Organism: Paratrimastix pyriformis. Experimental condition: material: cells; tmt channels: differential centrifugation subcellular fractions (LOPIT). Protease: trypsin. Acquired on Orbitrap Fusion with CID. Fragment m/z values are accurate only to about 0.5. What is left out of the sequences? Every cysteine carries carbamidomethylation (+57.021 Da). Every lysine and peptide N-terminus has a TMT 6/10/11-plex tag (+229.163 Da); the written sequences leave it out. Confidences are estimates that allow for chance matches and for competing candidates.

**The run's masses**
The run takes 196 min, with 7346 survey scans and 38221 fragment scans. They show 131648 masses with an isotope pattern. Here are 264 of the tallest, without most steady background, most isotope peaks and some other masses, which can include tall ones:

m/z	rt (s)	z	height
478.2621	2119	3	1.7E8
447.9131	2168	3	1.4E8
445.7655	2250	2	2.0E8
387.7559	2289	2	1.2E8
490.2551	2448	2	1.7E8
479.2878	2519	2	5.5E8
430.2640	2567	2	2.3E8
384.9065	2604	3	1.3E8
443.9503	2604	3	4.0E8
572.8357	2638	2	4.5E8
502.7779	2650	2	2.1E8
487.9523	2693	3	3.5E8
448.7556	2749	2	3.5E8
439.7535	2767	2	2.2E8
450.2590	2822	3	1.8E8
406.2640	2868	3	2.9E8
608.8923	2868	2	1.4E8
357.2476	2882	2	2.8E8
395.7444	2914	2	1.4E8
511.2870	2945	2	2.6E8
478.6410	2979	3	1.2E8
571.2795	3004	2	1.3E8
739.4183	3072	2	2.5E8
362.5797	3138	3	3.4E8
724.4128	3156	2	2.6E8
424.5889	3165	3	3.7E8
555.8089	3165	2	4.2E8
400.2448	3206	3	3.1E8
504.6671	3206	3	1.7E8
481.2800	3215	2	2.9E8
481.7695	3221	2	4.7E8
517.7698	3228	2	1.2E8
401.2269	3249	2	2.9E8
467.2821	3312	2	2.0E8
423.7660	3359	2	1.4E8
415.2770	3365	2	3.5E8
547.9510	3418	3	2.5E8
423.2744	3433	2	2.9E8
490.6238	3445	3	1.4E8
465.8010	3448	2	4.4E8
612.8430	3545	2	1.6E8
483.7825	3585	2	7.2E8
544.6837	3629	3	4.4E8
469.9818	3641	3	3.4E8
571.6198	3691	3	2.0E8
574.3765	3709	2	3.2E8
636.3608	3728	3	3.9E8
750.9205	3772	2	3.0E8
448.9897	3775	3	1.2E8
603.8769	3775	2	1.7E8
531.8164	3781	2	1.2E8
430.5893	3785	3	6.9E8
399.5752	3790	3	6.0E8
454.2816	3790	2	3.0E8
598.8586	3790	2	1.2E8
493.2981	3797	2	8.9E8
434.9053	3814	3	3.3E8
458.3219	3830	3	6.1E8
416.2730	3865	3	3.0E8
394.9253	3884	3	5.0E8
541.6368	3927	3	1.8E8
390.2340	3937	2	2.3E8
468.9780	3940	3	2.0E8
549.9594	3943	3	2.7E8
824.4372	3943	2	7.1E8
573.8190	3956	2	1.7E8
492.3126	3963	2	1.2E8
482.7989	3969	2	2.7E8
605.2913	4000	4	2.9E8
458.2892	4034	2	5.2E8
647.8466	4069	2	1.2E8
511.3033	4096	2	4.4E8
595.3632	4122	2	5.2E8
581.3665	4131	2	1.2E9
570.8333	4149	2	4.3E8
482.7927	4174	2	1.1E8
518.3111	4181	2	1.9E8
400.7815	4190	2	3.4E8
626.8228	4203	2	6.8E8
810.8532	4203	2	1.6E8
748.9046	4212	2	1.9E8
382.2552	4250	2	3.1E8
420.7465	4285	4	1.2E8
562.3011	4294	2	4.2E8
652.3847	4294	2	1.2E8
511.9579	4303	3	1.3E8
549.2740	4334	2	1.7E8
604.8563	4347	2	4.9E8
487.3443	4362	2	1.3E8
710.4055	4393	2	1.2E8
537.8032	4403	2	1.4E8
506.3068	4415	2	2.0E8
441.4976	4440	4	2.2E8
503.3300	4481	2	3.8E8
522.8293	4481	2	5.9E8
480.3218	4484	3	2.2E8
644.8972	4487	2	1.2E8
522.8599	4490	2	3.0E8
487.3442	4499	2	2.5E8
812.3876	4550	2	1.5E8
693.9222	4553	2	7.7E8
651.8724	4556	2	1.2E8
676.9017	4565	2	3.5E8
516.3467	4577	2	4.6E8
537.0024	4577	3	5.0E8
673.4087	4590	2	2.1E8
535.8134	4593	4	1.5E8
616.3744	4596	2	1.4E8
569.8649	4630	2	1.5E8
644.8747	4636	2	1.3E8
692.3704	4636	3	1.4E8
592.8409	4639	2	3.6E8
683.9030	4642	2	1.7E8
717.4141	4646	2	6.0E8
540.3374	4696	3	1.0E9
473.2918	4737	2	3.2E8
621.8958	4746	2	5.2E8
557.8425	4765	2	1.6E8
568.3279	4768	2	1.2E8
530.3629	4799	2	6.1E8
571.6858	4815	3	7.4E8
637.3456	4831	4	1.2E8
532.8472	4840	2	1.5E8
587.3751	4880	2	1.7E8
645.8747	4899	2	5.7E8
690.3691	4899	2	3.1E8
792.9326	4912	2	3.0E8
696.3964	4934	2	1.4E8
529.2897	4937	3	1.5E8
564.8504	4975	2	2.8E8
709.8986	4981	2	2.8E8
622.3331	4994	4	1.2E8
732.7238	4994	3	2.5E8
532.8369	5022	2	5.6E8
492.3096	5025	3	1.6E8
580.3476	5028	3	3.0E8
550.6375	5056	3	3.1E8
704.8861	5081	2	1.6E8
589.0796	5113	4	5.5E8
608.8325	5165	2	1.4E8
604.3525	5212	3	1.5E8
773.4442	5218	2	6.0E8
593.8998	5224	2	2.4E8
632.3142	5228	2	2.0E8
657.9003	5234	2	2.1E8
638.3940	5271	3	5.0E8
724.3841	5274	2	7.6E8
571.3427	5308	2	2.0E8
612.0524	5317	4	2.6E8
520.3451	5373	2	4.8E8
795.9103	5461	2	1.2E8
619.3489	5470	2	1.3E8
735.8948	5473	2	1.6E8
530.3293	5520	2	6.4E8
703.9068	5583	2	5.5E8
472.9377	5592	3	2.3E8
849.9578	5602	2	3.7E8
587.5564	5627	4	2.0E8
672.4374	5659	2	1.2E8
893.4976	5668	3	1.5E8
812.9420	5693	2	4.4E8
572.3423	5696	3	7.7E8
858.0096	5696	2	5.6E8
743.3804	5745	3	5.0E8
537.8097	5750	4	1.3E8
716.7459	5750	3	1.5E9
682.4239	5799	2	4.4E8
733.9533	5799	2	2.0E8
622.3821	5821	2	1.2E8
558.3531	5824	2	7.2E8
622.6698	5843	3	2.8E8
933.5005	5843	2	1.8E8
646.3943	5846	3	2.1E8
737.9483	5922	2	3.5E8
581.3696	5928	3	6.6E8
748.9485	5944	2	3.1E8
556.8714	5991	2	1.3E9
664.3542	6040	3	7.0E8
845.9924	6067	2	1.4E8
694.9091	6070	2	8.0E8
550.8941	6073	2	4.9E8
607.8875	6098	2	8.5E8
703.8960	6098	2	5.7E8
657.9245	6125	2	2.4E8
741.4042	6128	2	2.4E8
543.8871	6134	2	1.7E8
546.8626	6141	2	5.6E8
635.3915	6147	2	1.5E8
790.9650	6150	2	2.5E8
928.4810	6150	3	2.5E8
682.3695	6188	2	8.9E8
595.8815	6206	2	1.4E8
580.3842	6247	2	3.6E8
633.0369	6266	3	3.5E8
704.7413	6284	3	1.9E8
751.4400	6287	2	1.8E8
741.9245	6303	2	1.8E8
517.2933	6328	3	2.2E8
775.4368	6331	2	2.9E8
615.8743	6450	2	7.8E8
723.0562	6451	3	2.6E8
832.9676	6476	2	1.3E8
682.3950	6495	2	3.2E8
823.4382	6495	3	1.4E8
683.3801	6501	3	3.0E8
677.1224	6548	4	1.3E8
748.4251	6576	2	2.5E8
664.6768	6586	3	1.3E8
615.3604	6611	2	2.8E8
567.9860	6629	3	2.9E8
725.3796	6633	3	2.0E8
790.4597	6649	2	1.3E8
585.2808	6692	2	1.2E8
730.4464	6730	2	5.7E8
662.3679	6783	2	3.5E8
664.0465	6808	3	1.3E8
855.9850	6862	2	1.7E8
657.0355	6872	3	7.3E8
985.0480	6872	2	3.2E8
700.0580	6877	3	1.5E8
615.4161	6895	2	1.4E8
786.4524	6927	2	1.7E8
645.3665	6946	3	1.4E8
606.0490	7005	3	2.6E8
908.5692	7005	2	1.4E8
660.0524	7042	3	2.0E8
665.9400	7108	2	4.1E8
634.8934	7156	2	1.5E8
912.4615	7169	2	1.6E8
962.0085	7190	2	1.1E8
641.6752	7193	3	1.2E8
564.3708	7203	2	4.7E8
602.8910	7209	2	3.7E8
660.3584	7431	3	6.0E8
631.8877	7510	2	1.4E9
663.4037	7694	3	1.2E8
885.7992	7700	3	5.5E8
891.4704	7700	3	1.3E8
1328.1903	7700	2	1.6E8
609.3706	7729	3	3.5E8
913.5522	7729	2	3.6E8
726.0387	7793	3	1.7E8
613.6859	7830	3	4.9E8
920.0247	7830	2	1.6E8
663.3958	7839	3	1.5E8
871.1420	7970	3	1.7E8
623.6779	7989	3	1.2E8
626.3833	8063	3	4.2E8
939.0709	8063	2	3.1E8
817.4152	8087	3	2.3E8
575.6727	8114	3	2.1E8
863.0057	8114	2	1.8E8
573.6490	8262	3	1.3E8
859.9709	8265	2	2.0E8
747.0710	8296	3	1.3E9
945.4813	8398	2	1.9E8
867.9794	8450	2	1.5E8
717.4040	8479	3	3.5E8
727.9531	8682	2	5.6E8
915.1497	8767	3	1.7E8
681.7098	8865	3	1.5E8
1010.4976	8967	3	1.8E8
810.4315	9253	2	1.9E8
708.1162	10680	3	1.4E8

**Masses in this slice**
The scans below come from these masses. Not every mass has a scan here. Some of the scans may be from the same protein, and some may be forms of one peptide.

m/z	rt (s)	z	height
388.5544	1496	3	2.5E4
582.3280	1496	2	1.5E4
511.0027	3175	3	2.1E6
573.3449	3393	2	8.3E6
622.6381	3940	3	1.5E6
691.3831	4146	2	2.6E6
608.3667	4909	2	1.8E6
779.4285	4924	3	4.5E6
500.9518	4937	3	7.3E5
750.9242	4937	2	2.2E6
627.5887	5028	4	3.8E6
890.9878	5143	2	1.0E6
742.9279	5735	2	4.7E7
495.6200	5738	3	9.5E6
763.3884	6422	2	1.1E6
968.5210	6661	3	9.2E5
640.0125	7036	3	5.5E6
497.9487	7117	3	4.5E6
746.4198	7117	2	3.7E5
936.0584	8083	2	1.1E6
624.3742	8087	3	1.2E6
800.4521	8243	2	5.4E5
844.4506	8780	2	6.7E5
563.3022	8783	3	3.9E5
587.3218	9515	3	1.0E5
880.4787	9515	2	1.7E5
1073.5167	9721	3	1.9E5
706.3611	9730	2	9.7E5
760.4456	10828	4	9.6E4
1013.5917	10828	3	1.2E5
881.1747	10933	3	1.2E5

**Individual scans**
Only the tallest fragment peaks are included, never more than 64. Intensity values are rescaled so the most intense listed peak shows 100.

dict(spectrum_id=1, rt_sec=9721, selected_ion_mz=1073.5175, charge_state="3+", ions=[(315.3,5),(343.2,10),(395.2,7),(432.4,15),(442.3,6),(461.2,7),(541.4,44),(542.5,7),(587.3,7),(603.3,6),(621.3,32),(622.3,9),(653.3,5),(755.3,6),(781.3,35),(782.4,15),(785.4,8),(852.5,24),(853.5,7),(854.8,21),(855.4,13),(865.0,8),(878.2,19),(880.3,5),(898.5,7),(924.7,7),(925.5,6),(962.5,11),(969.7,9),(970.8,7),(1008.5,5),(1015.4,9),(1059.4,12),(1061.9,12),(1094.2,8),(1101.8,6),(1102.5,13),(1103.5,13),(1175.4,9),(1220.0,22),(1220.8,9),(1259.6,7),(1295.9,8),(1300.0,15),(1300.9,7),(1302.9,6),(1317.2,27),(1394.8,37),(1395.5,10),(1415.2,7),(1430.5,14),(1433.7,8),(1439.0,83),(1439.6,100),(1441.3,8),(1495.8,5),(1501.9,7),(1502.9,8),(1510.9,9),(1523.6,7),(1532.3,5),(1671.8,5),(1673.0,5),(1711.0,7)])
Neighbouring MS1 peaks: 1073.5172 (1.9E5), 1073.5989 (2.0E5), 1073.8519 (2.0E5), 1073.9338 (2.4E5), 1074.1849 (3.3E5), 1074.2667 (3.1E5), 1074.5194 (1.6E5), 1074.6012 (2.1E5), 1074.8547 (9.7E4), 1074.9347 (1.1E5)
Assignments: 395.2 y(3) | 442.3 b(2) | 541.4 b(3) | 542.5 b(3)+i | 603.3 y(5)-18 | 621.3 y(5) | 622.3 y(5)+i | 781.3 y(6) | 782.4 y(6)+i | 785.4 b(5) | 852.5 y(7) | 853.5 y(7)+i | 898.5 b(6) | 969.7 b(7) | 1015.4 y(8) | 1059.4 b(18)^2 | 1101.8 a(8) | 1102.5 y(9) or b(19)^2 | 1220.0 b(21)^2 | 1300.0 b(22)^2 | 1441.3 b(25)^2 | 1501.9 b(12) | 1502.9 b(12)+i
Proposed peptide: VLVPFLACGDLSGLDSDQSYACPEGYR
ID confidence: almost certain, 99%
Protein: Putative tRNA (cytidine(32)/guanosine(34)-2'-O)-methyltransferase (PAPYR_2419, A0ABQ8UR94)

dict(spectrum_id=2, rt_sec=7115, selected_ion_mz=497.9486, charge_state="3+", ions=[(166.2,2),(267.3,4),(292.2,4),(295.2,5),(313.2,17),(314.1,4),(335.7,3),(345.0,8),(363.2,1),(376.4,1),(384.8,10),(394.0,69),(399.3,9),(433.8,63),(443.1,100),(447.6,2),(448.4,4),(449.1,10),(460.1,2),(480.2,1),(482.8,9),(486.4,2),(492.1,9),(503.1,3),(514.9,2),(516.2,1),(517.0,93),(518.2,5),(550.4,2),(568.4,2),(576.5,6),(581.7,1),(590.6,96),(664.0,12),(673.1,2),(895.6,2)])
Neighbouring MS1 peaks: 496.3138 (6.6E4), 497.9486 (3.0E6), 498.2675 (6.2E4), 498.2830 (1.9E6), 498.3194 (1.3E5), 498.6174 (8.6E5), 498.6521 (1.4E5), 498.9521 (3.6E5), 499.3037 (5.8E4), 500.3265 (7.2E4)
Assignments: 166.2 y(1) | 295.2 y(2)-18 | 313.2 y(2) | 345.0 b(7)^3 | 394.0 b(8)^3 | 443.1 b(9)^3 | 448.4 b(6)^2 | 449.1 y(7)^2 | 460.1 y(3) | 492.1 precursor-18^3 | 517.0 b(7)^2 | 568.4 a(3) | 590.6 b(8)^2 | 664.0 b(9)^2 | 895.6 b(6)
Proposed peptide: RPIELGHFFF
ID confidence: almost certain, 98%
Protein: Lactate dehydrogenase (PAPYR_7734, A0ABQ8UGB2)

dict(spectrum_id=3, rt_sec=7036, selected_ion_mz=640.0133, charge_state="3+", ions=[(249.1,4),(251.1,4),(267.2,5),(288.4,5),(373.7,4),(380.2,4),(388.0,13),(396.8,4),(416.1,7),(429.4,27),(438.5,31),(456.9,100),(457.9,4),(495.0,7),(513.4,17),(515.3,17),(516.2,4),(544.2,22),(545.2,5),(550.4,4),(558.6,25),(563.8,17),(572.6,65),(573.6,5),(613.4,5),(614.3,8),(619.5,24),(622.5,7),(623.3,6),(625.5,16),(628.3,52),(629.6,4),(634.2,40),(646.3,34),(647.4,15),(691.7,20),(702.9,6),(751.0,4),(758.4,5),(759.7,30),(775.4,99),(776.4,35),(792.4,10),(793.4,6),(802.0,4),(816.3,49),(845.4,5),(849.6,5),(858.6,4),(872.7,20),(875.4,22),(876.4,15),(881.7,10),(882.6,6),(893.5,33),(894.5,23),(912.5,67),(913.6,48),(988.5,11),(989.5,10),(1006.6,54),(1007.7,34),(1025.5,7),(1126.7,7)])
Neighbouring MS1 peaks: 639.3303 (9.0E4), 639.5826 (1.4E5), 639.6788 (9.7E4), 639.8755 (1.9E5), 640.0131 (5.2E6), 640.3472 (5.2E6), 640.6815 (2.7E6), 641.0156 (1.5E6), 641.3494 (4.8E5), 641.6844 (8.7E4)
Assignments: 416.1 b(1) | 456.9 y(7)^2 | 513.4 y(8)^2 | 515.3 y(4) | 544.2 b(2) | 545.2 b(2)+i | 572.6 b(7)^2 | 614.3 y(10)^2 | 634.2 precursor-18^3 | 646.3 y(5) | 647.4 y(5)+i | 758.4 y(6)-17 | 759.7 b(10)^2 | 775.4 y(6) | 776.4 y(6)+i | 792.4 b(4) | 793.4 b(4)+i | 816.3 b(11)^2 | 872.7 b(12)^2 | 875.4 b(5)-18 | 876.4 b(5)-18+i | 893.5 b(5) | 894.5 b(5)+i | 912.5 y(7) | 913.6 y(7)+i | 988.5 b(6)-18 | 1006.6 b(6) | 1007.7 b(6)+i | 1025.5 y(8) | 1126.7 y(9)
Proposed peptide: WQFTTLHEMNLIR
ID confidence: almost certain, 99%
Protein: leucine--tRNA ligase (PAPYR_1880, A0ABQ8URH5)

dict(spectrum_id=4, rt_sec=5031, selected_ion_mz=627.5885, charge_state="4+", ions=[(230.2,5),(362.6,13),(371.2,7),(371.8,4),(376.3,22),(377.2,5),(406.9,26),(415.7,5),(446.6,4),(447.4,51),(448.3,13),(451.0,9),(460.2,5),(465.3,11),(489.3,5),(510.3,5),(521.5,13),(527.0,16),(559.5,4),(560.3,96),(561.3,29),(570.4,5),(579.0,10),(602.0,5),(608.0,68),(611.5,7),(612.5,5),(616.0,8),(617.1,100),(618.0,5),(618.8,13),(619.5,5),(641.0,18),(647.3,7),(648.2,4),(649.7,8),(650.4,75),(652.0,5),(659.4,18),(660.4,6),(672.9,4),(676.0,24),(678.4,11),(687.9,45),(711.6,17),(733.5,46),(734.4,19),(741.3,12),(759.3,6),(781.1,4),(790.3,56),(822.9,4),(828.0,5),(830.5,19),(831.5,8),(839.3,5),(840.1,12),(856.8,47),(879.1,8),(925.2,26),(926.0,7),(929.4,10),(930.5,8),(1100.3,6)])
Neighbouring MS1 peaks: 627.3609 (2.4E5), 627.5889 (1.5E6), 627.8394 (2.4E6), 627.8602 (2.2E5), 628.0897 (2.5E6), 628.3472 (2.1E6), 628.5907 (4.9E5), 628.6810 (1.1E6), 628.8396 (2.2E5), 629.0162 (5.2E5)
Assignments: 376.3 y(1) | 377.2 y(1)+i | 447.4 y(2) | 448.3 y(2)+i | 451.0 y(11)^3 | 460.2 b(2) | 465.3 b(7)^2 | 527.0 y(13)^3 | 560.3 y(3) or y(14)^3 | 579.0 y(9)^2 | 608.0 b(10)^2 | 617.1 b(16)^3 | 647.3 y(10)^2 | 659.4 y(4) | 660.4 y(4)+i | 676.0 y(11)^2 | 687.9 b(18)^3 | 733.5 y(12)^2 | 741.3 b(5)-18 | 759.3 b(5) | 790.3 y(13)^2 | 828.0 b(14)^2 | 830.5 b(6) | 831.5 b(6)+i | 856.8 b(15)^2 | 925.2 b(16)^2 | 929.4 b(7)
Proposed peptide: ETPTTAVIDGHN(deam)GMGHVIAK
ID confidence: highly likely, 95%
Protein: Lactate dehydrogenase (PAPYR_7734, A0ABQ8UGB2)

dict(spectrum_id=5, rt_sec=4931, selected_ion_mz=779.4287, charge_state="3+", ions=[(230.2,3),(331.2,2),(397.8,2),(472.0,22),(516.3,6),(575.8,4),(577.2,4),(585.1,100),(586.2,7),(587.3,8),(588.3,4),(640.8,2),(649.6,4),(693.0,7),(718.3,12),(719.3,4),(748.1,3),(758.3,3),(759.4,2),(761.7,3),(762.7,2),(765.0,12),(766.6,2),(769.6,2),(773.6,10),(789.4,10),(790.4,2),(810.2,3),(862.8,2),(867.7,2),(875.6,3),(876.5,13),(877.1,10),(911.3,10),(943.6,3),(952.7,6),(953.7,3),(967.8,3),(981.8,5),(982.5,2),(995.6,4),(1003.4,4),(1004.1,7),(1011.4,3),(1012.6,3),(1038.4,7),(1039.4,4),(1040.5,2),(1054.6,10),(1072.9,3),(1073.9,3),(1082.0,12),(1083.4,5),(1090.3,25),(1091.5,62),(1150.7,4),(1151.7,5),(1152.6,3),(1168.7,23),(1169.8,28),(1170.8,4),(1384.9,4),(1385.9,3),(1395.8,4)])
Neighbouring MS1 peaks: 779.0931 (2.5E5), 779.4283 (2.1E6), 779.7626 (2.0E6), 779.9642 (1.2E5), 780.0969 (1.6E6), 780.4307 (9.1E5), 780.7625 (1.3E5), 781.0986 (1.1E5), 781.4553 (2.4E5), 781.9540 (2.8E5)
Assignments: 331.2 b(1) | 472.0 y(6)^2 | 516.3 b(3) | 585.1 y(8)^2 or b(9)^2 | 587.3 b(4) | 588.3 b(4)+i | 649.6 y(9)^2 | 693.0 y(10)^2 | 718.3 b(5) | 719.3 b(5)+i | 773.6 precursor-18^3 | 789.4 b(6) | 790.4 b(6)+i | 810.2 y(12)^2 | 875.6 y(13)^2 | 876.5 b(12)^2 | 911.3 y(14)^2 | 981.8 b(14)^2 | 1054.6 y(7)-17 | 1082.0 b(16)^2 | 1168.7 y(8) | 1384.9 y(10) | 1385.9 y(10)+i
Proposed peptide: TGQAMAYSEPEKPIISR
ID confidence: almost certain, 99%
Protein: leucine--tRNA ligase (PAPYR_1880, A0ABQ8URH5)

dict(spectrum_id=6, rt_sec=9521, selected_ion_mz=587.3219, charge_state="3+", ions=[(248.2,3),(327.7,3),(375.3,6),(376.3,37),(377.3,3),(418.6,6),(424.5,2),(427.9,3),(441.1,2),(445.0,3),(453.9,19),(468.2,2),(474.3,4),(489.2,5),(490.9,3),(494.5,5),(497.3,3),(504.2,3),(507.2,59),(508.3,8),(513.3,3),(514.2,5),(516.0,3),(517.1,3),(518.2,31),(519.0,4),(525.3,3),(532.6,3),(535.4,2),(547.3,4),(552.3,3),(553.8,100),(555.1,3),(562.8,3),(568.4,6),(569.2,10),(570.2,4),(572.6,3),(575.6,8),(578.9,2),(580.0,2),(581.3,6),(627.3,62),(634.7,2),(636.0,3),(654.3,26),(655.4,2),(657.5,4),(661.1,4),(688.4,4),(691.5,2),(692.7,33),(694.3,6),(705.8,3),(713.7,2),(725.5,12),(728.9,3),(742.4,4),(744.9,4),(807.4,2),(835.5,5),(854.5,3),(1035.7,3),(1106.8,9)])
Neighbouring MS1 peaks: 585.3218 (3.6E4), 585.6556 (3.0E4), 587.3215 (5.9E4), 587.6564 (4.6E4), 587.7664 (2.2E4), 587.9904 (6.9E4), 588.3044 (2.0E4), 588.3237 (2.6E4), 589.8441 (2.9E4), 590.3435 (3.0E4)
Assignments: 376.3 y(1) | 377.3 y(1)+i | 427.9 y(5)^2 | 453.9 b(6)^2 | 507.2 y(2) | 508.3 y(2)+i | 518.2 b(7)^2 | 553.8 b(8)^2 | 627.3 b(9)^2 | 654.3 y(3) | 655.4 y(3)+i | 688.4 b(4) | 692.7 b(10)^2 | 725.5 y(4) | 835.5 b(5) | 854.5 y(5) | 1106.8 b(8)
Proposed peptide: VPFDFAEAFMK
ID confidence: almost certain, 99%
Protein: Lactate dehydrogenase (PAPYR_7734, A0ABQ8UGB2)

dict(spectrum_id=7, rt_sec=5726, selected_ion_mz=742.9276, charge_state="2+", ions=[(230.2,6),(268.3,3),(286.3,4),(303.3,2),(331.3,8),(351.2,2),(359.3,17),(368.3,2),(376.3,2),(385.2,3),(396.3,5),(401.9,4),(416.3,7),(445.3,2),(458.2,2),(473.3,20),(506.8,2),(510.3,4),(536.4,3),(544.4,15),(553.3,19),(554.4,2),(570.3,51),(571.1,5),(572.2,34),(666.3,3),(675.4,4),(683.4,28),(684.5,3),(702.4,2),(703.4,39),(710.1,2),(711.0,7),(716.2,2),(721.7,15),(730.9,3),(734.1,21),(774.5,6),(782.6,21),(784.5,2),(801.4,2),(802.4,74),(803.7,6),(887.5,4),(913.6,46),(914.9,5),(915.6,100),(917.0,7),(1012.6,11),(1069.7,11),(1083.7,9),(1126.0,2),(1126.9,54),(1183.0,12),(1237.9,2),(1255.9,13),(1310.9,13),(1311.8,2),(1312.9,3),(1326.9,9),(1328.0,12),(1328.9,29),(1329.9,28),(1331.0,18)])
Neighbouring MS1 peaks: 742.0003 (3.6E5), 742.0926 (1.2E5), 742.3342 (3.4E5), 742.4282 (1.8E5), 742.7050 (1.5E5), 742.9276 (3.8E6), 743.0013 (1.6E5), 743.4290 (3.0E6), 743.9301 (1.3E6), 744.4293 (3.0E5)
Assignments: 286.3 y(2)-17 | 303.3 y(2) | 331.3 a(1) | 359.3 b(1) | 385.2 y(3)-17 | 416.3 b(2) | 445.3 a(3) | 473.3 y(4) or b(3) | 544.4 a(4) | 553.3 y(5)-17 | 570.3 y(5) | 571.1 y(5)+i | 572.2 b(4) | 675.4 a(5) | 683.4 y(6) | 684.5 y(6)+i | 703.4 b(5) | 734.1 precursor-18^2 | 774.5 a(6) | 782.6 y(7) | 784.5 b(6)-18 | 802.4 b(6) | 887.5 a(7) | 913.6 y(8) | 915.6 b(7) | 1012.6 y(9) or b(8) | 1069.7 y(10) | 1083.7 b(9) | 1126.9 y(11) | 1310.9 b(11) | 1311.8 b(11)+i
Proposed peptide: EGGVMVIPAVQR
ID confidence: almost certain, 99%
Protein: Lactate dehydrogenase (PAPYR_7734, A0ABQ8UGB2)

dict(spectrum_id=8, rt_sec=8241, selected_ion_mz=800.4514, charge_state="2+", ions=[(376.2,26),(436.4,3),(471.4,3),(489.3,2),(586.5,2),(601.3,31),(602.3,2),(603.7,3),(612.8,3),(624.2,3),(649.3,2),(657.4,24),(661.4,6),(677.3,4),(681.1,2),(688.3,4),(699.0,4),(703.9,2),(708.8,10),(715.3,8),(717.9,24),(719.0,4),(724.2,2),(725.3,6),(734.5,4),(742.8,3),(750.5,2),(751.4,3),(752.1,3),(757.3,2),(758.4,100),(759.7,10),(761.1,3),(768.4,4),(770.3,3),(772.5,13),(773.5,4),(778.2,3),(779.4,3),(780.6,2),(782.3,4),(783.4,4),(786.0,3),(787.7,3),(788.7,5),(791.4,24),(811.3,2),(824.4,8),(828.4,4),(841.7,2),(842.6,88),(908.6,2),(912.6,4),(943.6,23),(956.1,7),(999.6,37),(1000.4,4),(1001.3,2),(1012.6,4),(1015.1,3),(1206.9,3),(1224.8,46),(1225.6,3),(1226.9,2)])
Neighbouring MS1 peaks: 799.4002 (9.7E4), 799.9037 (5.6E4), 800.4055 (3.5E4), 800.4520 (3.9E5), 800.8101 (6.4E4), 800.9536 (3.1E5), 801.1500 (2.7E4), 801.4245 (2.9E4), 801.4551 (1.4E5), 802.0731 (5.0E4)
Assignments: 376.2 y(3) | 471.4 b(2) | 601.3 y(5) | 602.3 y(5)+i | 657.4 b(4) | 688.3 y(6) | 758.4 b(5) | 791.4 precursor-18^2 | 824.4 y(8)-18 | 842.6 y(8) | 912.6 b(7) | 943.6 y(9) | 999.6 b(8) | 1000.4 b(8)+i | 1224.8 b(10) | 1225.6 b(10)+i
Proposed peptide: LQSVTPGSPQPLF
ID confidence: almost certain, 99%
Protein: leucine--tRNA ligase (PAPYR_1880, A0ABQ8URH5)

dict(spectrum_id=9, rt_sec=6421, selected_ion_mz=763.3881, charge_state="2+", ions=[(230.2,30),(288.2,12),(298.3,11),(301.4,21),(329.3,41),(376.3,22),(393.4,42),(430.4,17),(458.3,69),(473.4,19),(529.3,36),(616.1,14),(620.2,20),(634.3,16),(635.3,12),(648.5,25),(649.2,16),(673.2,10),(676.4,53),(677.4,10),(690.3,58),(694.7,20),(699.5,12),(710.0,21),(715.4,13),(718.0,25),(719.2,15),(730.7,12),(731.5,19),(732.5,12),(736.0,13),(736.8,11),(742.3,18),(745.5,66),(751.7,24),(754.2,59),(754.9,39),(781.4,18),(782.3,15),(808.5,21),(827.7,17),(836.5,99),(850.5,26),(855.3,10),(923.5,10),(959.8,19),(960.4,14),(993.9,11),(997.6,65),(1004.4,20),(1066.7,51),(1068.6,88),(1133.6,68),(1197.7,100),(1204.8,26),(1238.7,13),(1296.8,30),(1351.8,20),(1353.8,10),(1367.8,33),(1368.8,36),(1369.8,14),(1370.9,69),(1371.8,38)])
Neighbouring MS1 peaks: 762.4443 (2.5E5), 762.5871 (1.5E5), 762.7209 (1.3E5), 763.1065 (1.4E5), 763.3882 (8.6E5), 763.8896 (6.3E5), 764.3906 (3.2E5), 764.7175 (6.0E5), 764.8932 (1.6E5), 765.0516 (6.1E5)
Assignments: 301.4 a(1) | 329.3 b(1) | 376.3 y(3)-17 | 393.4 y(3) | 430.4 a(2) | 458.3 b(2) | 529.3 b(3) | 648.5 a(4) | 676.4 b(4) | 677.4 b(4)+i | 690.3 y(6) | 754.2 precursor-18^2 | 808.5 a(5) | 836.5 b(5) | 850.5 y(7) | 997.6 y(8) | 1004.4 b(7) | 1068.6 y(9) | 1133.6 b(8) | 1197.7 y(10) | 1351.8 b(10)
Proposed peptide: VEAFCPAEAFR
ID confidence: almost certain, 99%
Protein: Lactate dehydrogenase (PAPYR_7734, A0ABQ8UGB2)

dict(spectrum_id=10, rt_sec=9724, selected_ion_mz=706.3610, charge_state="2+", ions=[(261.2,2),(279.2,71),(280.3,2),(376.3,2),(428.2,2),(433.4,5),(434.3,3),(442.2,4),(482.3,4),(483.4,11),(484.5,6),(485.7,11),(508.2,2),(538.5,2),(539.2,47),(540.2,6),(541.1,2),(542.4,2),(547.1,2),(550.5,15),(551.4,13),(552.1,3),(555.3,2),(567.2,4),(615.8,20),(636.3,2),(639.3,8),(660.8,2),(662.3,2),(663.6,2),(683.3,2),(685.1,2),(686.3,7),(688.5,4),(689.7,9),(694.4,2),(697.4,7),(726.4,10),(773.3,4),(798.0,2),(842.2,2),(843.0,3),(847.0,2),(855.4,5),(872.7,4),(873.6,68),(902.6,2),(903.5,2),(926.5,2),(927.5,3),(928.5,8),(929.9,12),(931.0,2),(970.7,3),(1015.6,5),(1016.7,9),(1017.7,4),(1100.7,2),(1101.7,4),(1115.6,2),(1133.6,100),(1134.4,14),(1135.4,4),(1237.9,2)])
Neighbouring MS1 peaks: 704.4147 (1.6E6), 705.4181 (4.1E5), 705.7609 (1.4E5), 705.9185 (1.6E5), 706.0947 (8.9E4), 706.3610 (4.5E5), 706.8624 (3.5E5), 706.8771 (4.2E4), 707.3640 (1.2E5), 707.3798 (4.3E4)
Assignments: 279.2 y(2) | 442.2 y(3) | 539.2 y(4) | 639.3 b(3) | 686.3 y(5) | 697.4 precursor-18^2 | 726.4 b(4) | 773.3 y(6) | 855.4 b(5)-18 | 873.6 b(5) | 1115.6 b(7)-18 | 1133.6 b(7)
Proposed peptide: YFVSFPYPY
ID confidence: almost certain, 99%
Protein: leucine--tRNA ligase (PAPYR_1880, A0ABQ8URH5)

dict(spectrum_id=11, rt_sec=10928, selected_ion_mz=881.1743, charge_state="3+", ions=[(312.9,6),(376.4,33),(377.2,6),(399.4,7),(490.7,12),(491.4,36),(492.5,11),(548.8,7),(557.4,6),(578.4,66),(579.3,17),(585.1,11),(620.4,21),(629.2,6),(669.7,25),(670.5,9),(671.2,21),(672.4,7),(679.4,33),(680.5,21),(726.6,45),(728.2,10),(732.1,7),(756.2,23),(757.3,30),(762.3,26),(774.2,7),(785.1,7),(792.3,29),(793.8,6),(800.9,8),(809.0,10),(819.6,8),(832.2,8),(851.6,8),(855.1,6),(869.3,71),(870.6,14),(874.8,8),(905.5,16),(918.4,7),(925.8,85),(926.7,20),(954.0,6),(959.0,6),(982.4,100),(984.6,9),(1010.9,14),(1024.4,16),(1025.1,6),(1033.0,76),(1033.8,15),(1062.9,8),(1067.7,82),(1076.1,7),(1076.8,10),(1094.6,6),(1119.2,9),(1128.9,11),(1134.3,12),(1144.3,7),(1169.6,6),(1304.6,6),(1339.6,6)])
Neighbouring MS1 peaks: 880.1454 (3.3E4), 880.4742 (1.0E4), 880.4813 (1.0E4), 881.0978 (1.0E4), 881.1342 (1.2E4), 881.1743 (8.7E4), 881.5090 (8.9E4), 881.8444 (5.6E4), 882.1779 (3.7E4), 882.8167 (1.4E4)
Assignments: 376.4 y(1) | 377.2 y(1)+i | 491.4 y(2) | 492.5 y(2)+i | 578.4 y(3) | 579.3 y(3)+i | 585.1 b(10)^2 | 620.4 b(11)^2 | 669.7 b(12)^2 | 679.4 y(4) | 726.6 b(13)^2 | 762.3 b(14)^2 | 792.3 y(5) | 819.6 b(15)^2 | 869.3 b(16)^2 | 905.5 y(6) | 925.8 b(17)^2 | 982.4 b(18)^2 | 1033.0 b(19)^2 | 1076.1 b(20)^2
Proposed peptide: VALGTPAEEAAVIADVLITSDK
ID confidence: highly likely, 90%
Protein: Lactate dehydrogenase (PAPYR_7734, A0ABQ8UGB2)

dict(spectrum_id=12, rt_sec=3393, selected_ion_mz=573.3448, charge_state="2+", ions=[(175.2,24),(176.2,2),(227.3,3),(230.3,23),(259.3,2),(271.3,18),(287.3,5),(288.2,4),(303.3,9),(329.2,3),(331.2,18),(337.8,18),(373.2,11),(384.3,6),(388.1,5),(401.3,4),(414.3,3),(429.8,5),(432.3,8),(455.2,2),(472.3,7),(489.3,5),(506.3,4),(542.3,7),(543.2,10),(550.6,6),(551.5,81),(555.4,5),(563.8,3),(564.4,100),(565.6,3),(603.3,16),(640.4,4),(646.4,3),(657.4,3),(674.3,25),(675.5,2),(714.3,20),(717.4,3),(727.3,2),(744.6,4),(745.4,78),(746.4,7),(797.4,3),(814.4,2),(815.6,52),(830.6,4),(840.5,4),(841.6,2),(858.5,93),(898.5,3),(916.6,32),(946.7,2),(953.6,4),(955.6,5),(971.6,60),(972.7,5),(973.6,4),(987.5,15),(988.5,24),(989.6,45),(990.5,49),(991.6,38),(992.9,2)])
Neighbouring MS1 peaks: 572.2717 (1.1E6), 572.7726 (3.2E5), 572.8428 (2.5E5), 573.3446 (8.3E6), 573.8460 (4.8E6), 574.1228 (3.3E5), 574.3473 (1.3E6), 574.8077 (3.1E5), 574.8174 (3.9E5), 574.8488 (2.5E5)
Assignments: 175.2 y(1) | 271.3 y(2)-17 | 303.3 a(1) | 331.2 b(1) | 384.3 y(3)-17 | 401.3 y(3) | 414.3 b(2)-18 | 432.3 b(2) | 455.2 y(4)-17 | 489.3 b(3) | 543.2 y(5) | 564.4 precursor-18^2 | 603.3 b(4) | 640.4 y(6)-17 | 646.4 a(5) | 674.3 b(5) | 675.5 b(5)+i | 714.3 y(7) | 717.4 a(6) | 727.3 b(6)-18 | 745.4 b(6) | 746.4 b(6)+i | 815.6 y(8) | 830.6 a(7) | 840.5 b(7)-18 | 858.5 b(7) | 953.6 b(8)-18 | 971.6 b(8) | 972.7 b(8)+i
Proposed peptide: TTGNAAILR
ID confidence: almost certain, 99%
Protein: leucine--tRNA ligase (PAPYR_1880, A0ABQ8URH5)

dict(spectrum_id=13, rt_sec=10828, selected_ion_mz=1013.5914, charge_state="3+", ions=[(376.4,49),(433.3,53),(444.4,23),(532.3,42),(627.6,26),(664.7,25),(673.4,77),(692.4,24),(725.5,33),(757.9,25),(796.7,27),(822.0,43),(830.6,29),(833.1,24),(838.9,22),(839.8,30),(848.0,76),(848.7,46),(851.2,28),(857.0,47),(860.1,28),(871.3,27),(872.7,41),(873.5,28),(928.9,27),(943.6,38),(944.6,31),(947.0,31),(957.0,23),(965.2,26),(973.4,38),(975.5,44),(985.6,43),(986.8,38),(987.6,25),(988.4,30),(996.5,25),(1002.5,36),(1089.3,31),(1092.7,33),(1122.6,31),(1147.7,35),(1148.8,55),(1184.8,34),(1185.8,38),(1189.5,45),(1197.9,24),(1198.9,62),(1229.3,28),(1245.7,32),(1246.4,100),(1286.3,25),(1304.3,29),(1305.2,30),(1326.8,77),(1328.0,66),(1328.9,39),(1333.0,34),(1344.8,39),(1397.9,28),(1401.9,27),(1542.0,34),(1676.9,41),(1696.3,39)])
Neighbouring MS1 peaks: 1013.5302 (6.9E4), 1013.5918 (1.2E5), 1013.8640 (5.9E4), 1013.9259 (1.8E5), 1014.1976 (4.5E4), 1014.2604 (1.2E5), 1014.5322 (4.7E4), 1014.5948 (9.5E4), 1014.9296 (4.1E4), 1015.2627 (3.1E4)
Assignments: 376.4 y(1) | 433.3 y(2) | 444.4 b(2) | 532.3 y(3) | 848.0 y(14)^2 or b(14)-18^2 | 857.0 b(14)^2 | 985.6 b(7) | 1184.8 b(9) | 1197.9 b(20)^2 | 1326.8 y(10) | 1328.0 y(10)+i | 1344.8 b(10) | 1397.9 y(11)
Proposed peptide: TLSELVLAQCPVTAPELLQTIVGK
ID confidence: almost certain, 99%
Protein: Transcriptional adapter 2-alpha (PAPYR_2299, A0ABQ8UWW6)

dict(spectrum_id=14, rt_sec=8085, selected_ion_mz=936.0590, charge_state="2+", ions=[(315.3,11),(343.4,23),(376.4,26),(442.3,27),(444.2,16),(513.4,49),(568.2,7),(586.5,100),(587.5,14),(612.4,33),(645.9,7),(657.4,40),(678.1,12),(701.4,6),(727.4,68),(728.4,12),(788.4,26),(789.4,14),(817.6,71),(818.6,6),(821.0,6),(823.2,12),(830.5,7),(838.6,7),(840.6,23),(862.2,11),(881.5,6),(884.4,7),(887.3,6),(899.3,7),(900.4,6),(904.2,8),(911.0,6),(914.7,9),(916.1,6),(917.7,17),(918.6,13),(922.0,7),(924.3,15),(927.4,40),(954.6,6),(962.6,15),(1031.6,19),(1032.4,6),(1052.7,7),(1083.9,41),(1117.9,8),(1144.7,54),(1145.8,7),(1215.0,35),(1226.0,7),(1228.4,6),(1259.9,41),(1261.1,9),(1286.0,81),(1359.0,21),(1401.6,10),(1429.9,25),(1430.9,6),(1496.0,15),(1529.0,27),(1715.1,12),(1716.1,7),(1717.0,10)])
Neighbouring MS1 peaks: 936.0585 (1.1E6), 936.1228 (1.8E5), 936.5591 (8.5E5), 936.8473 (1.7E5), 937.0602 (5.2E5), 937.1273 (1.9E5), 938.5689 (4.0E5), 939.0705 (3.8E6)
Assignments: 315.3 a(1) | 343.4 b(1) | 376.4 y(1) | 442.3 b(2) | 513.4 b(3) | 586.5 y(3) | 587.5 y(3)+i | 612.4 b(4) | 657.4 y(4) | 727.4 b(5) | 728.4 b(5)+i | 788.4 y(5) | 789.4 y(5)+i | 840.6 b(6) | 917.7 y(6) | 927.4 precursor-18^2 | 954.6 b(7) | 1031.6 y(7) | 1083.9 b(8) | 1144.7 y(8) | 1145.8 y(8)+i | 1215.0 b(9) | 1259.9 y(9) | 1286.0 b(10) | 1359.0 y(10) | 1429.9 y(11) | 1430.9 y(11)+i | 1496.0 b(12) | 1529.0 y(12)
Proposed peptide: IVAVDLNEMAPIK
ID confidence: almost certain, 99%
Protein: Putative tRNA (cytidine(32)/guanosine(34)-2'-O)-methyltransferase (PAPYR_2419, A0ABQ8UR94)

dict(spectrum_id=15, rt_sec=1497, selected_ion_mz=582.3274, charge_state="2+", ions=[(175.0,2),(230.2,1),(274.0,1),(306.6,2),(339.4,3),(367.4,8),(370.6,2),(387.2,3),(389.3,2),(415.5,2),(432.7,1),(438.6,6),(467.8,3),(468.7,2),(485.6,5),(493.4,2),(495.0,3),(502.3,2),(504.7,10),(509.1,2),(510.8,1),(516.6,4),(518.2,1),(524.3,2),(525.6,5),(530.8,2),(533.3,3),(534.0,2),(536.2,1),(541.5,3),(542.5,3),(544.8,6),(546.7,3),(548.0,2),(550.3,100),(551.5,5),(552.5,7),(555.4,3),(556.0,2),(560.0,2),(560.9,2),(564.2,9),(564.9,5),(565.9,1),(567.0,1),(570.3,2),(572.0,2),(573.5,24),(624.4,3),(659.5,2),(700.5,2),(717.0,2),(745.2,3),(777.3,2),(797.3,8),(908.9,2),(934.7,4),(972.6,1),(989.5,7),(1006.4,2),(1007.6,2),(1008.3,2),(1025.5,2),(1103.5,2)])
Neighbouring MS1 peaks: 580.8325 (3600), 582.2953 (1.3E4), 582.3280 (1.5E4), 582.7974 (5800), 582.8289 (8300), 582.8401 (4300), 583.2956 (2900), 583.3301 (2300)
Assignments: 339.4 a(1) | 367.4 b(1) | 504.7 b(2) | 516.6 y(4) | 555.4 y(5)-18 | 797.3 y(7)
Proposed peptide: HHSGEVLR
ID confidence: almost certain, 99%
Protein: Lactate dehydrogenase (PAPYR_7734, A0ABQ8UGB2)

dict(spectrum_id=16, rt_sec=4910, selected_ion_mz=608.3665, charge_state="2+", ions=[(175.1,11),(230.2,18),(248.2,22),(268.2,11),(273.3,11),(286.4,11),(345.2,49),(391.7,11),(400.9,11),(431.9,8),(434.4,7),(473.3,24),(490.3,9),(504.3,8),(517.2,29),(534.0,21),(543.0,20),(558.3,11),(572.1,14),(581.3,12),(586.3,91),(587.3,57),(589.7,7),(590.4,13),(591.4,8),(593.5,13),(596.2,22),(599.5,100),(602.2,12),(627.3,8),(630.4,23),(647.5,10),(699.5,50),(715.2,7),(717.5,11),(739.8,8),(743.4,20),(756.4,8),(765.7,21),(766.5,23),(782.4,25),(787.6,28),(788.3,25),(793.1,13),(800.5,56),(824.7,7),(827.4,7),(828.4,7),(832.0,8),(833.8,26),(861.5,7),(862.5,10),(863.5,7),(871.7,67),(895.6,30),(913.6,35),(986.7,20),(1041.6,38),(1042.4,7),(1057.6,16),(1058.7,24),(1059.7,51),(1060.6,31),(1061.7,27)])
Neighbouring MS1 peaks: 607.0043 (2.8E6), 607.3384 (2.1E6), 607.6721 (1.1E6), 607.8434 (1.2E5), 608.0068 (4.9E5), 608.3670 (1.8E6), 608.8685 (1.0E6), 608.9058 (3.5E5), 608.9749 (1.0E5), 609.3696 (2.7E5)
Assignments: 175.1 y(1) | 345.2 b(1) | 473.3 b(2) | 517.2 y(4) | 558.3 a(3) | 586.3 b(3) | 599.5 precursor-18^2 | 630.4 y(5) | 699.5 b(4) | 743.4 y(6) | 782.4 b(5)-18 | 800.5 b(5) | 871.7 y(7) | 895.6 b(6)-18 | 913.6 b(6) | 1041.6 b(7)
Proposed peptide: DQLLTIQR
ID confidence: almost certain, 99%
Protein: leucine--tRNA ligase (PAPYR_1880, A0ABQ8URH5)

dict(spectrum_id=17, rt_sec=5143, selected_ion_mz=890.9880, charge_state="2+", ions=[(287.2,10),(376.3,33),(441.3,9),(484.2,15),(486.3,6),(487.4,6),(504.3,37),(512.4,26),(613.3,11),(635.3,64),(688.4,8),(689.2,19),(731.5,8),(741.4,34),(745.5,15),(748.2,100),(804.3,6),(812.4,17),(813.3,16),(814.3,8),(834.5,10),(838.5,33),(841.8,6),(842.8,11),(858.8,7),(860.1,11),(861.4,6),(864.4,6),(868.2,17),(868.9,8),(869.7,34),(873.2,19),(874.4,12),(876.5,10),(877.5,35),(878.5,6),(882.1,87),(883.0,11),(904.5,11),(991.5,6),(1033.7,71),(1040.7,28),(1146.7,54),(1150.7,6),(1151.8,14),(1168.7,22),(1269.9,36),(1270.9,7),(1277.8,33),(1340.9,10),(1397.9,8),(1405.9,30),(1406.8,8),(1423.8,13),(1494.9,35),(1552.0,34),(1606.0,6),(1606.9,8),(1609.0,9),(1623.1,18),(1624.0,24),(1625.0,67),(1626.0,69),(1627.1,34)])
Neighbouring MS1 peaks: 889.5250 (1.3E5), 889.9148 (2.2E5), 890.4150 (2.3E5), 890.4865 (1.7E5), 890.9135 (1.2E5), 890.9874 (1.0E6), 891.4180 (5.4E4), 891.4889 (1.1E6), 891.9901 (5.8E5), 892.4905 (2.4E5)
Assignments: 287.2 b(1) | 376.3 y(1) | 441.3 b(3) | 484.2 a(4) | 486.3 y(2)-18 | 487.4 y(2)-17 | 504.3 y(2) | 512.4 b(4) | 613.3 b(5) | 635.3 y(3) | 731.5 y(4)-17 | 741.4 b(6) | 748.2 y(11)^2 | 876.5 a(7) | 877.5 y(5) | 878.5 y(5)+i | 882.1 precursor-18^2 | 904.5 b(7) | 1033.7 b(8) | 1040.7 y(6) | 1146.7 b(9) | 1150.7 y(7)-18 | 1168.7 y(7) | 1269.9 y(8) | 1270.9 y(8)+i | 1277.8 b(10) | 1340.9 y(9) | 1397.9 y(10) | 1405.9 b(11) | 1406.8 b(11)+i | 1494.9 y(11)
Proposed peptide: GPGATQYEIMQK
ID confidence: almost certain, 99%
Protein: leucine--tRNA ligase (PAPYR_1880, A0ABQ8URH5)

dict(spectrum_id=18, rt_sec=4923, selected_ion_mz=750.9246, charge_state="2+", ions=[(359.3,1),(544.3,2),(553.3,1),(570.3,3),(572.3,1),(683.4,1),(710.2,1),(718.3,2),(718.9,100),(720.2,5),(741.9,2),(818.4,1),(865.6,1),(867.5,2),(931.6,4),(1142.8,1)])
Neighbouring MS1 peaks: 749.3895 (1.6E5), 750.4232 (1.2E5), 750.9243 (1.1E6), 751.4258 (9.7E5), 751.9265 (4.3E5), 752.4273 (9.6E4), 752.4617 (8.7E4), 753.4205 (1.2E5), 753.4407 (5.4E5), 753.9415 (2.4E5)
Relative to scan 7, this peptide measures about 15.99 Da heavier. Shared peaks include that scan's y(5). Shifted by that mass: scan 7's b(5) to 718.9, b(6) to 818.4, b(7) to 931.6.
Assignments: 570.3 y(5) | 718.9 b(5) | 741.9 precursor-18^2 | 818.4 b(6) | 931.6 b(7)
Proposed peptide: EGGVM(ox)VIPAVQR
ID confidence: highly likely, 90%
Protein: Lactate dehydrogenase (PAPYR_7734, A0ABQ8UGB2)

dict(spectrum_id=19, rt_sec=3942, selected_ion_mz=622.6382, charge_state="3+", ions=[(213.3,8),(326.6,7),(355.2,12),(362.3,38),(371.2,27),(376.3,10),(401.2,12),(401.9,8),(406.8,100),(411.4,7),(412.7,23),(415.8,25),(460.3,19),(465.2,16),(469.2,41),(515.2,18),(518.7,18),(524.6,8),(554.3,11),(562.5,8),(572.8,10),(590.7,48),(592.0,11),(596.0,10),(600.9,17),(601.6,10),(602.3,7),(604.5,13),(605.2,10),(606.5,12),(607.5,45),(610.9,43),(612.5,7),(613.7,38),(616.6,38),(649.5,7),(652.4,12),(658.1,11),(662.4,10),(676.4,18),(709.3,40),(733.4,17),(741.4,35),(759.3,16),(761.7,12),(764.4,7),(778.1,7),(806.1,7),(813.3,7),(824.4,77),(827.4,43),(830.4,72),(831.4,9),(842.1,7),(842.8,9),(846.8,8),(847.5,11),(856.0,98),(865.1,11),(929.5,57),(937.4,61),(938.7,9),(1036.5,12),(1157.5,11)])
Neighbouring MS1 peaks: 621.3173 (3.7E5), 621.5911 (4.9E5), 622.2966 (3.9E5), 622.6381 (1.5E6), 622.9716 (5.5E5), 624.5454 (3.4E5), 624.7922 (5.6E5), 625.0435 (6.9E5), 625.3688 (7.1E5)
Against scan 4, the neutral mass is about 641.43 Da lighter. The peaks in common include scan 4's b(2), b(5), b(6) and b(7). Shifted by that mass, divided by the ion's charge: scan 4's y(10)^2 to 326.6 (y(6)^2 here), y(11)^2 to 355.2 (y(7)^2 here), y(12)^2 to 412.7 (y(8)^2 here), y(13)^2 to 469.2 (y(9)^2 here).
Assignments: 213.3 y(2) | 326.6 y(6)^2 | 355.2 y(7)^2 | 401.2 y(4) | 412.7 y(8)^2 | 460.3 b(2) | 469.2 y(9)^2 | 515.2 y(5) | 518.7 y(10)^2 | 554.3 y(11)^2 | 596.0 y(12)-18^2 | 605.2 y(12)^2 | 616.6 precursor-18^3 | 652.4 y(6) | 676.4 b(11)^2 | 709.3 y(7) | 733.4 b(12)^2 | 741.4 b(5)-18 | 759.3 b(5) | 761.7 b(13)^2 | 824.4 y(8) | 827.4 b(14)^2 | 830.4 b(6) | 831.4 b(6)+i | 846.8 b(15)-18^2 | 856.0 b(15)^2 | 929.5 b(7) | 937.4 y(9) | 1036.5 y(10) | 1157.5 b(9)
Proposed peptide: ETPTTAVIDGHNGMGH
ID confidence: almost certain, 99%
Protein: Lactate dehydrogenase (PAPYR_7734, A0ABQ8UGB2)

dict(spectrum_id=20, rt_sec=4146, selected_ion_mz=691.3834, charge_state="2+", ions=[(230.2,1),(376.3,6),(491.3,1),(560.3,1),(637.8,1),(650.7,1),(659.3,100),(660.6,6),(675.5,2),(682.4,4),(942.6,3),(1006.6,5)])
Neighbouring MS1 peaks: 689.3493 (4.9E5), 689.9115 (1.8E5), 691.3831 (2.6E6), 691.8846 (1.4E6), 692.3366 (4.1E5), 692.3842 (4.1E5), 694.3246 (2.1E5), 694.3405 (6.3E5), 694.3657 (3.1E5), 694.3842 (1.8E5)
Assignments: 376.3 y(1) | 491.3 y(2) | 560.3 b(3) | 675.5 y(4) | 682.4 precursor-18^2 | 1006.6 b(7)
Proposed peptide: AMQM(ox)AIDK
ID confidence: highly likely, 85%
Also possible: another sequence or form - less likely, 15%
Protein: Lactate dehydrogenase (PAPYR_7734, A0ABQ8UGB2)

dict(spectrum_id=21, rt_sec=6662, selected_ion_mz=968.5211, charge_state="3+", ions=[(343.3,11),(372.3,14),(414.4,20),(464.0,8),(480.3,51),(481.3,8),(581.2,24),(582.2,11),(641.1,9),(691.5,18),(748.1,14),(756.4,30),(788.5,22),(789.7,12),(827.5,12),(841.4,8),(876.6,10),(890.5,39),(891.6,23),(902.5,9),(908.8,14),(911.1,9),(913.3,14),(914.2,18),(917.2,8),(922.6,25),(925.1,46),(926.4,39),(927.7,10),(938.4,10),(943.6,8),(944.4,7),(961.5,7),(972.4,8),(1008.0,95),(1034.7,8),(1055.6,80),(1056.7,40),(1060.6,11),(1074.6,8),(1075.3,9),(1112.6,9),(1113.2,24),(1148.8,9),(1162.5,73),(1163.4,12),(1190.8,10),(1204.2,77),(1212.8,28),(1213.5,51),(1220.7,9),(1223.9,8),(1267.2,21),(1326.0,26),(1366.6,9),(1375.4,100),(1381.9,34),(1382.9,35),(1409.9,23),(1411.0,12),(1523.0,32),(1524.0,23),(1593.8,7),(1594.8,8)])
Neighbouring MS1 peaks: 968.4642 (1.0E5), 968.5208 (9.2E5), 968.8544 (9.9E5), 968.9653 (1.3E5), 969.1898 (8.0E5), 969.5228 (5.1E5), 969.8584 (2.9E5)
Assignments: 372.3 b(2) | 414.4 b(7)^2 | 464.0 b(8)^2 | 480.3 y(4) | 581.2 y(5) | 582.2 y(5)+i | 641.1 b(5) or b(12)^2 | 691.5 y(13)^2 | 748.1 y(14)^2 | 756.4 b(6) | 827.5 b(7) | 841.4 y(16)^2 | 876.6 y(17)^2 | 890.5 y(8) | 891.6 y(8)+i | 922.6 b(17)^2 | 925.1 y(18)^2 | 926.4 b(8) | 943.6 y(9)-18 | 961.5 y(9) | 972.4 b(18)^2 | 1008.0 b(19)^2 | 1055.6 b(9) | 1056.7 b(9)+i | 1060.6 y(10) | 1074.6 y(21)^2 | 1112.6 b(21)^2 | 1162.5 b(22)^2 | 1212.8 b(23)^2 | 1381.9 y(13) | 1382.9 y(13)+i | 1409.9 b(13) | 1411.0 b(13)+i | 1523.0 b(14) | 1524.0 b(14)+i
Proposed peptide: AAPATDAVEPAGELPSHVAPLVTPQVH
ID confidence: almost certain, 99%
Protein: leucine--tRNA ligase (PAPYR_1880, A0ABQ8URH5)

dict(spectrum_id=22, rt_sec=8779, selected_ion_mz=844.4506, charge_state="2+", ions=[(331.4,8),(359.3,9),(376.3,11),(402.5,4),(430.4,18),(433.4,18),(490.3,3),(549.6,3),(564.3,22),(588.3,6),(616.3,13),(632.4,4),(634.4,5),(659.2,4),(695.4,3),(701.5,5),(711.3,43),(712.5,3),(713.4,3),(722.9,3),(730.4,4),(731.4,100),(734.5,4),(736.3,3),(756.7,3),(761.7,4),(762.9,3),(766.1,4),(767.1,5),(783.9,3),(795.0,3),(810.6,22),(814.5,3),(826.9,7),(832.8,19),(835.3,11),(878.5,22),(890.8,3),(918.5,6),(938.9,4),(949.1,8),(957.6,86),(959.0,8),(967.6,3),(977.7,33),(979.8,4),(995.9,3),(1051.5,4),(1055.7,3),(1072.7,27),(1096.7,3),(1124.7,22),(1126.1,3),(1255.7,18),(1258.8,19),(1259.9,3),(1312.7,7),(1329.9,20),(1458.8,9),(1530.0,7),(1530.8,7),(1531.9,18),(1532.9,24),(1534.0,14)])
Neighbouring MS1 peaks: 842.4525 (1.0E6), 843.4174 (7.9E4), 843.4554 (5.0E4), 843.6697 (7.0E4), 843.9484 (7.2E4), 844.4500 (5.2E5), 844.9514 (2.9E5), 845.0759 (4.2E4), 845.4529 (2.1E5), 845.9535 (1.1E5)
Assignments: 331.4 a(1) | 359.3 b(1) | 376.3 y(1) | 402.5 a(2) | 430.4 b(2) | 433.4 y(2) | 564.3 y(3) | 588.3 a(3) | 616.3 b(3) | 711.3 y(4) | 712.5 y(4)+i | 731.4 b(4) | 810.6 y(5) | 835.3 precursor-18^2 | 878.5 b(5) | 957.6 y(6) | 977.7 b(6) | 1055.7 y(7)-17 | 1072.7 y(7) | 1096.7 a(7) | 1124.7 b(7) | 1255.7 b(8) | 1258.8 y(8) | 1259.9 y(8)+i | 1329.9 y(9)
Proposed peptide: EAWDFVFMGK
ID confidence: almost certain, 99%
Protein: leucine--tRNA ligase (PAPYR_1880, A0ABQ8URH5)

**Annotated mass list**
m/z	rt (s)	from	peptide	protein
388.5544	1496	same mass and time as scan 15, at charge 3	HHSGEVLR	Lactate dehydrogenase (A0ABQ8UGB2)
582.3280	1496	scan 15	HHSGEVLR	Lactate dehydrogenase (A0ABQ8UGB2)
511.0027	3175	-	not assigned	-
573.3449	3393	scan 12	TTGNAAILR	leucine--tRNA ligase (A0ABQ8URH5)
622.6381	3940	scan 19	ETPTTAVIDGHNGMGH	Lactate dehydrogenase (A0ABQ8UGB2)
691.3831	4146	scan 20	AMQM(ox)AIDK	Lactate dehydrogenase (A0ABQ8UGB2)
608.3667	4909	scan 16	DQLLTIQR	leucine--tRNA ligase (A0ABQ8URH5)
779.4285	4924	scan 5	TGQAMAYSEPEKPIISR	leucine--tRNA ligase (A0ABQ8URH5)
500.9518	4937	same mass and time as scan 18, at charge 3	EGGVM(ox)VIPAVQR	Lactate dehydrogenase (A0ABQ8UGB2)
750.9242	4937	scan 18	EGGVM(ox)VIPAVQR	Lactate dehydrogenase (A0ABQ8UGB2)
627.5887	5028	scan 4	ETPTTAVIDGHN(deam)GMGHVIAK	Lactate dehydrogenase (A0ABQ8UGB2)
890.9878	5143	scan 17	GPGATQYEIMQK	leucine--tRNA ligase (A0ABQ8URH5)
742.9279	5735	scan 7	EGGVMVIPAVQR	Lactate dehydrogenase (A0ABQ8UGB2)
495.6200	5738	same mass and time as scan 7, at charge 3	EGGVMVIPAVQR	Lactate dehydrogenase (A0ABQ8UGB2)
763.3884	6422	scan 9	VEAFCPAEAFR	Lactate dehydrogenase (A0ABQ8UGB2)
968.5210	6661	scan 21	AAPATDAVEPAGELPSHVAPLVTPQVH	leucine--tRNA ligase (A0ABQ8URH5)
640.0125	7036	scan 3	WQFTTLHEMNLIR	leucine--tRNA ligase (A0ABQ8URH5)
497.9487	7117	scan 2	RPIELGHFFF	Lactate dehydrogenase (A0ABQ8UGB2)
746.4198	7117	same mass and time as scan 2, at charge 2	RPIELGHFFF	Lactate dehydrogenase (A0ABQ8UGB2)
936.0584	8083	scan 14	IVAVDLNEMAPIK	Putative tRNA (cytidine(32)/guanosine(34)-2'-O)-methyltransferase (A0ABQ8UR94)
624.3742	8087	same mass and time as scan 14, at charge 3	IVAVDLNEMAPIK	Putative tRNA (cytidine(32)/guanosine(34)-2'-O)-methyltransferase (A0ABQ8UR94)
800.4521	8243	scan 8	LQSVTPGSPQPLF	leucine--tRNA ligase (A0ABQ8URH5)
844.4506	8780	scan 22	EAWDFVFMGK	leucine--tRNA ligase (A0ABQ8URH5)
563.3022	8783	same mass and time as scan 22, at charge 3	EAWDFVFMGK	leucine--tRNA ligase (A0ABQ8URH5)
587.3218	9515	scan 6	VPFDFAEAFMK	Lactate dehydrogenase (A0ABQ8UGB2)
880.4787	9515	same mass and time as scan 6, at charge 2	VPFDFAEAFMK	Lactate dehydrogenase (A0ABQ8UGB2)
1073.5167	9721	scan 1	VLVPFLACGDLSGLDSDQSYACPEGYR	Putative tRNA (cytidine(32)/guanosine(34)-2'-O)-methyltransferase (A0ABQ8UR94)
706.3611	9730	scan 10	YFVSFPYPY	leucine--tRNA ligase (A0ABQ8URH5)
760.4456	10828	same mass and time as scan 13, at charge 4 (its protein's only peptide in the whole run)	TLSELVLAQCPVTAPELLQTIVGK	Transcriptional adapter 2-alpha (A0ABQ8UWW6) (rests on one peptide)
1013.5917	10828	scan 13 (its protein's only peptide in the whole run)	TLSELVLAQCPVTAPELLQTIVGK	Transcriptional adapter 2-alpha (A0ABQ8UWW6) (rests on one peptide)
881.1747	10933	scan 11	VALGTPAEEAAVIADVLITSDK	Lactate dehydrogenase (A0ABQ8UGB2)

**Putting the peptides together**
- Scans 1 and 14: 2 peptides of Putative tRNA (cytidine(32)/guanosine(34)-2'-O)-methyltransferase (PAPYR_2419, A0ABQ8UR94). These scans cover residues 71-83 and 231-257 of its 295 residues.
- Scans 2, 4, 6, 7, 9, 11, 15, 18, 19 and 20: 9 peptides of Lactate dehydrogenase (PAPYR_7734, A0ABQ8UGB2). These scans cover residues 94-104, 108-129, 164-183, 185-192, 365-374, 378-396 and 427-438 of its 1689 residues.
- Scans 3, 5, 8, 10, 12, 16, 17, 21 and 22: 9 peptides of leucine--tRNA ligase (PAPYR_1880, A0ABQ8URH5). These scans cover residues 19-26, 53-61, 164-175, 232-244, 535-551, 668-677, 792-800, 1110-1136 and 1139-1151 of its 1165 residues.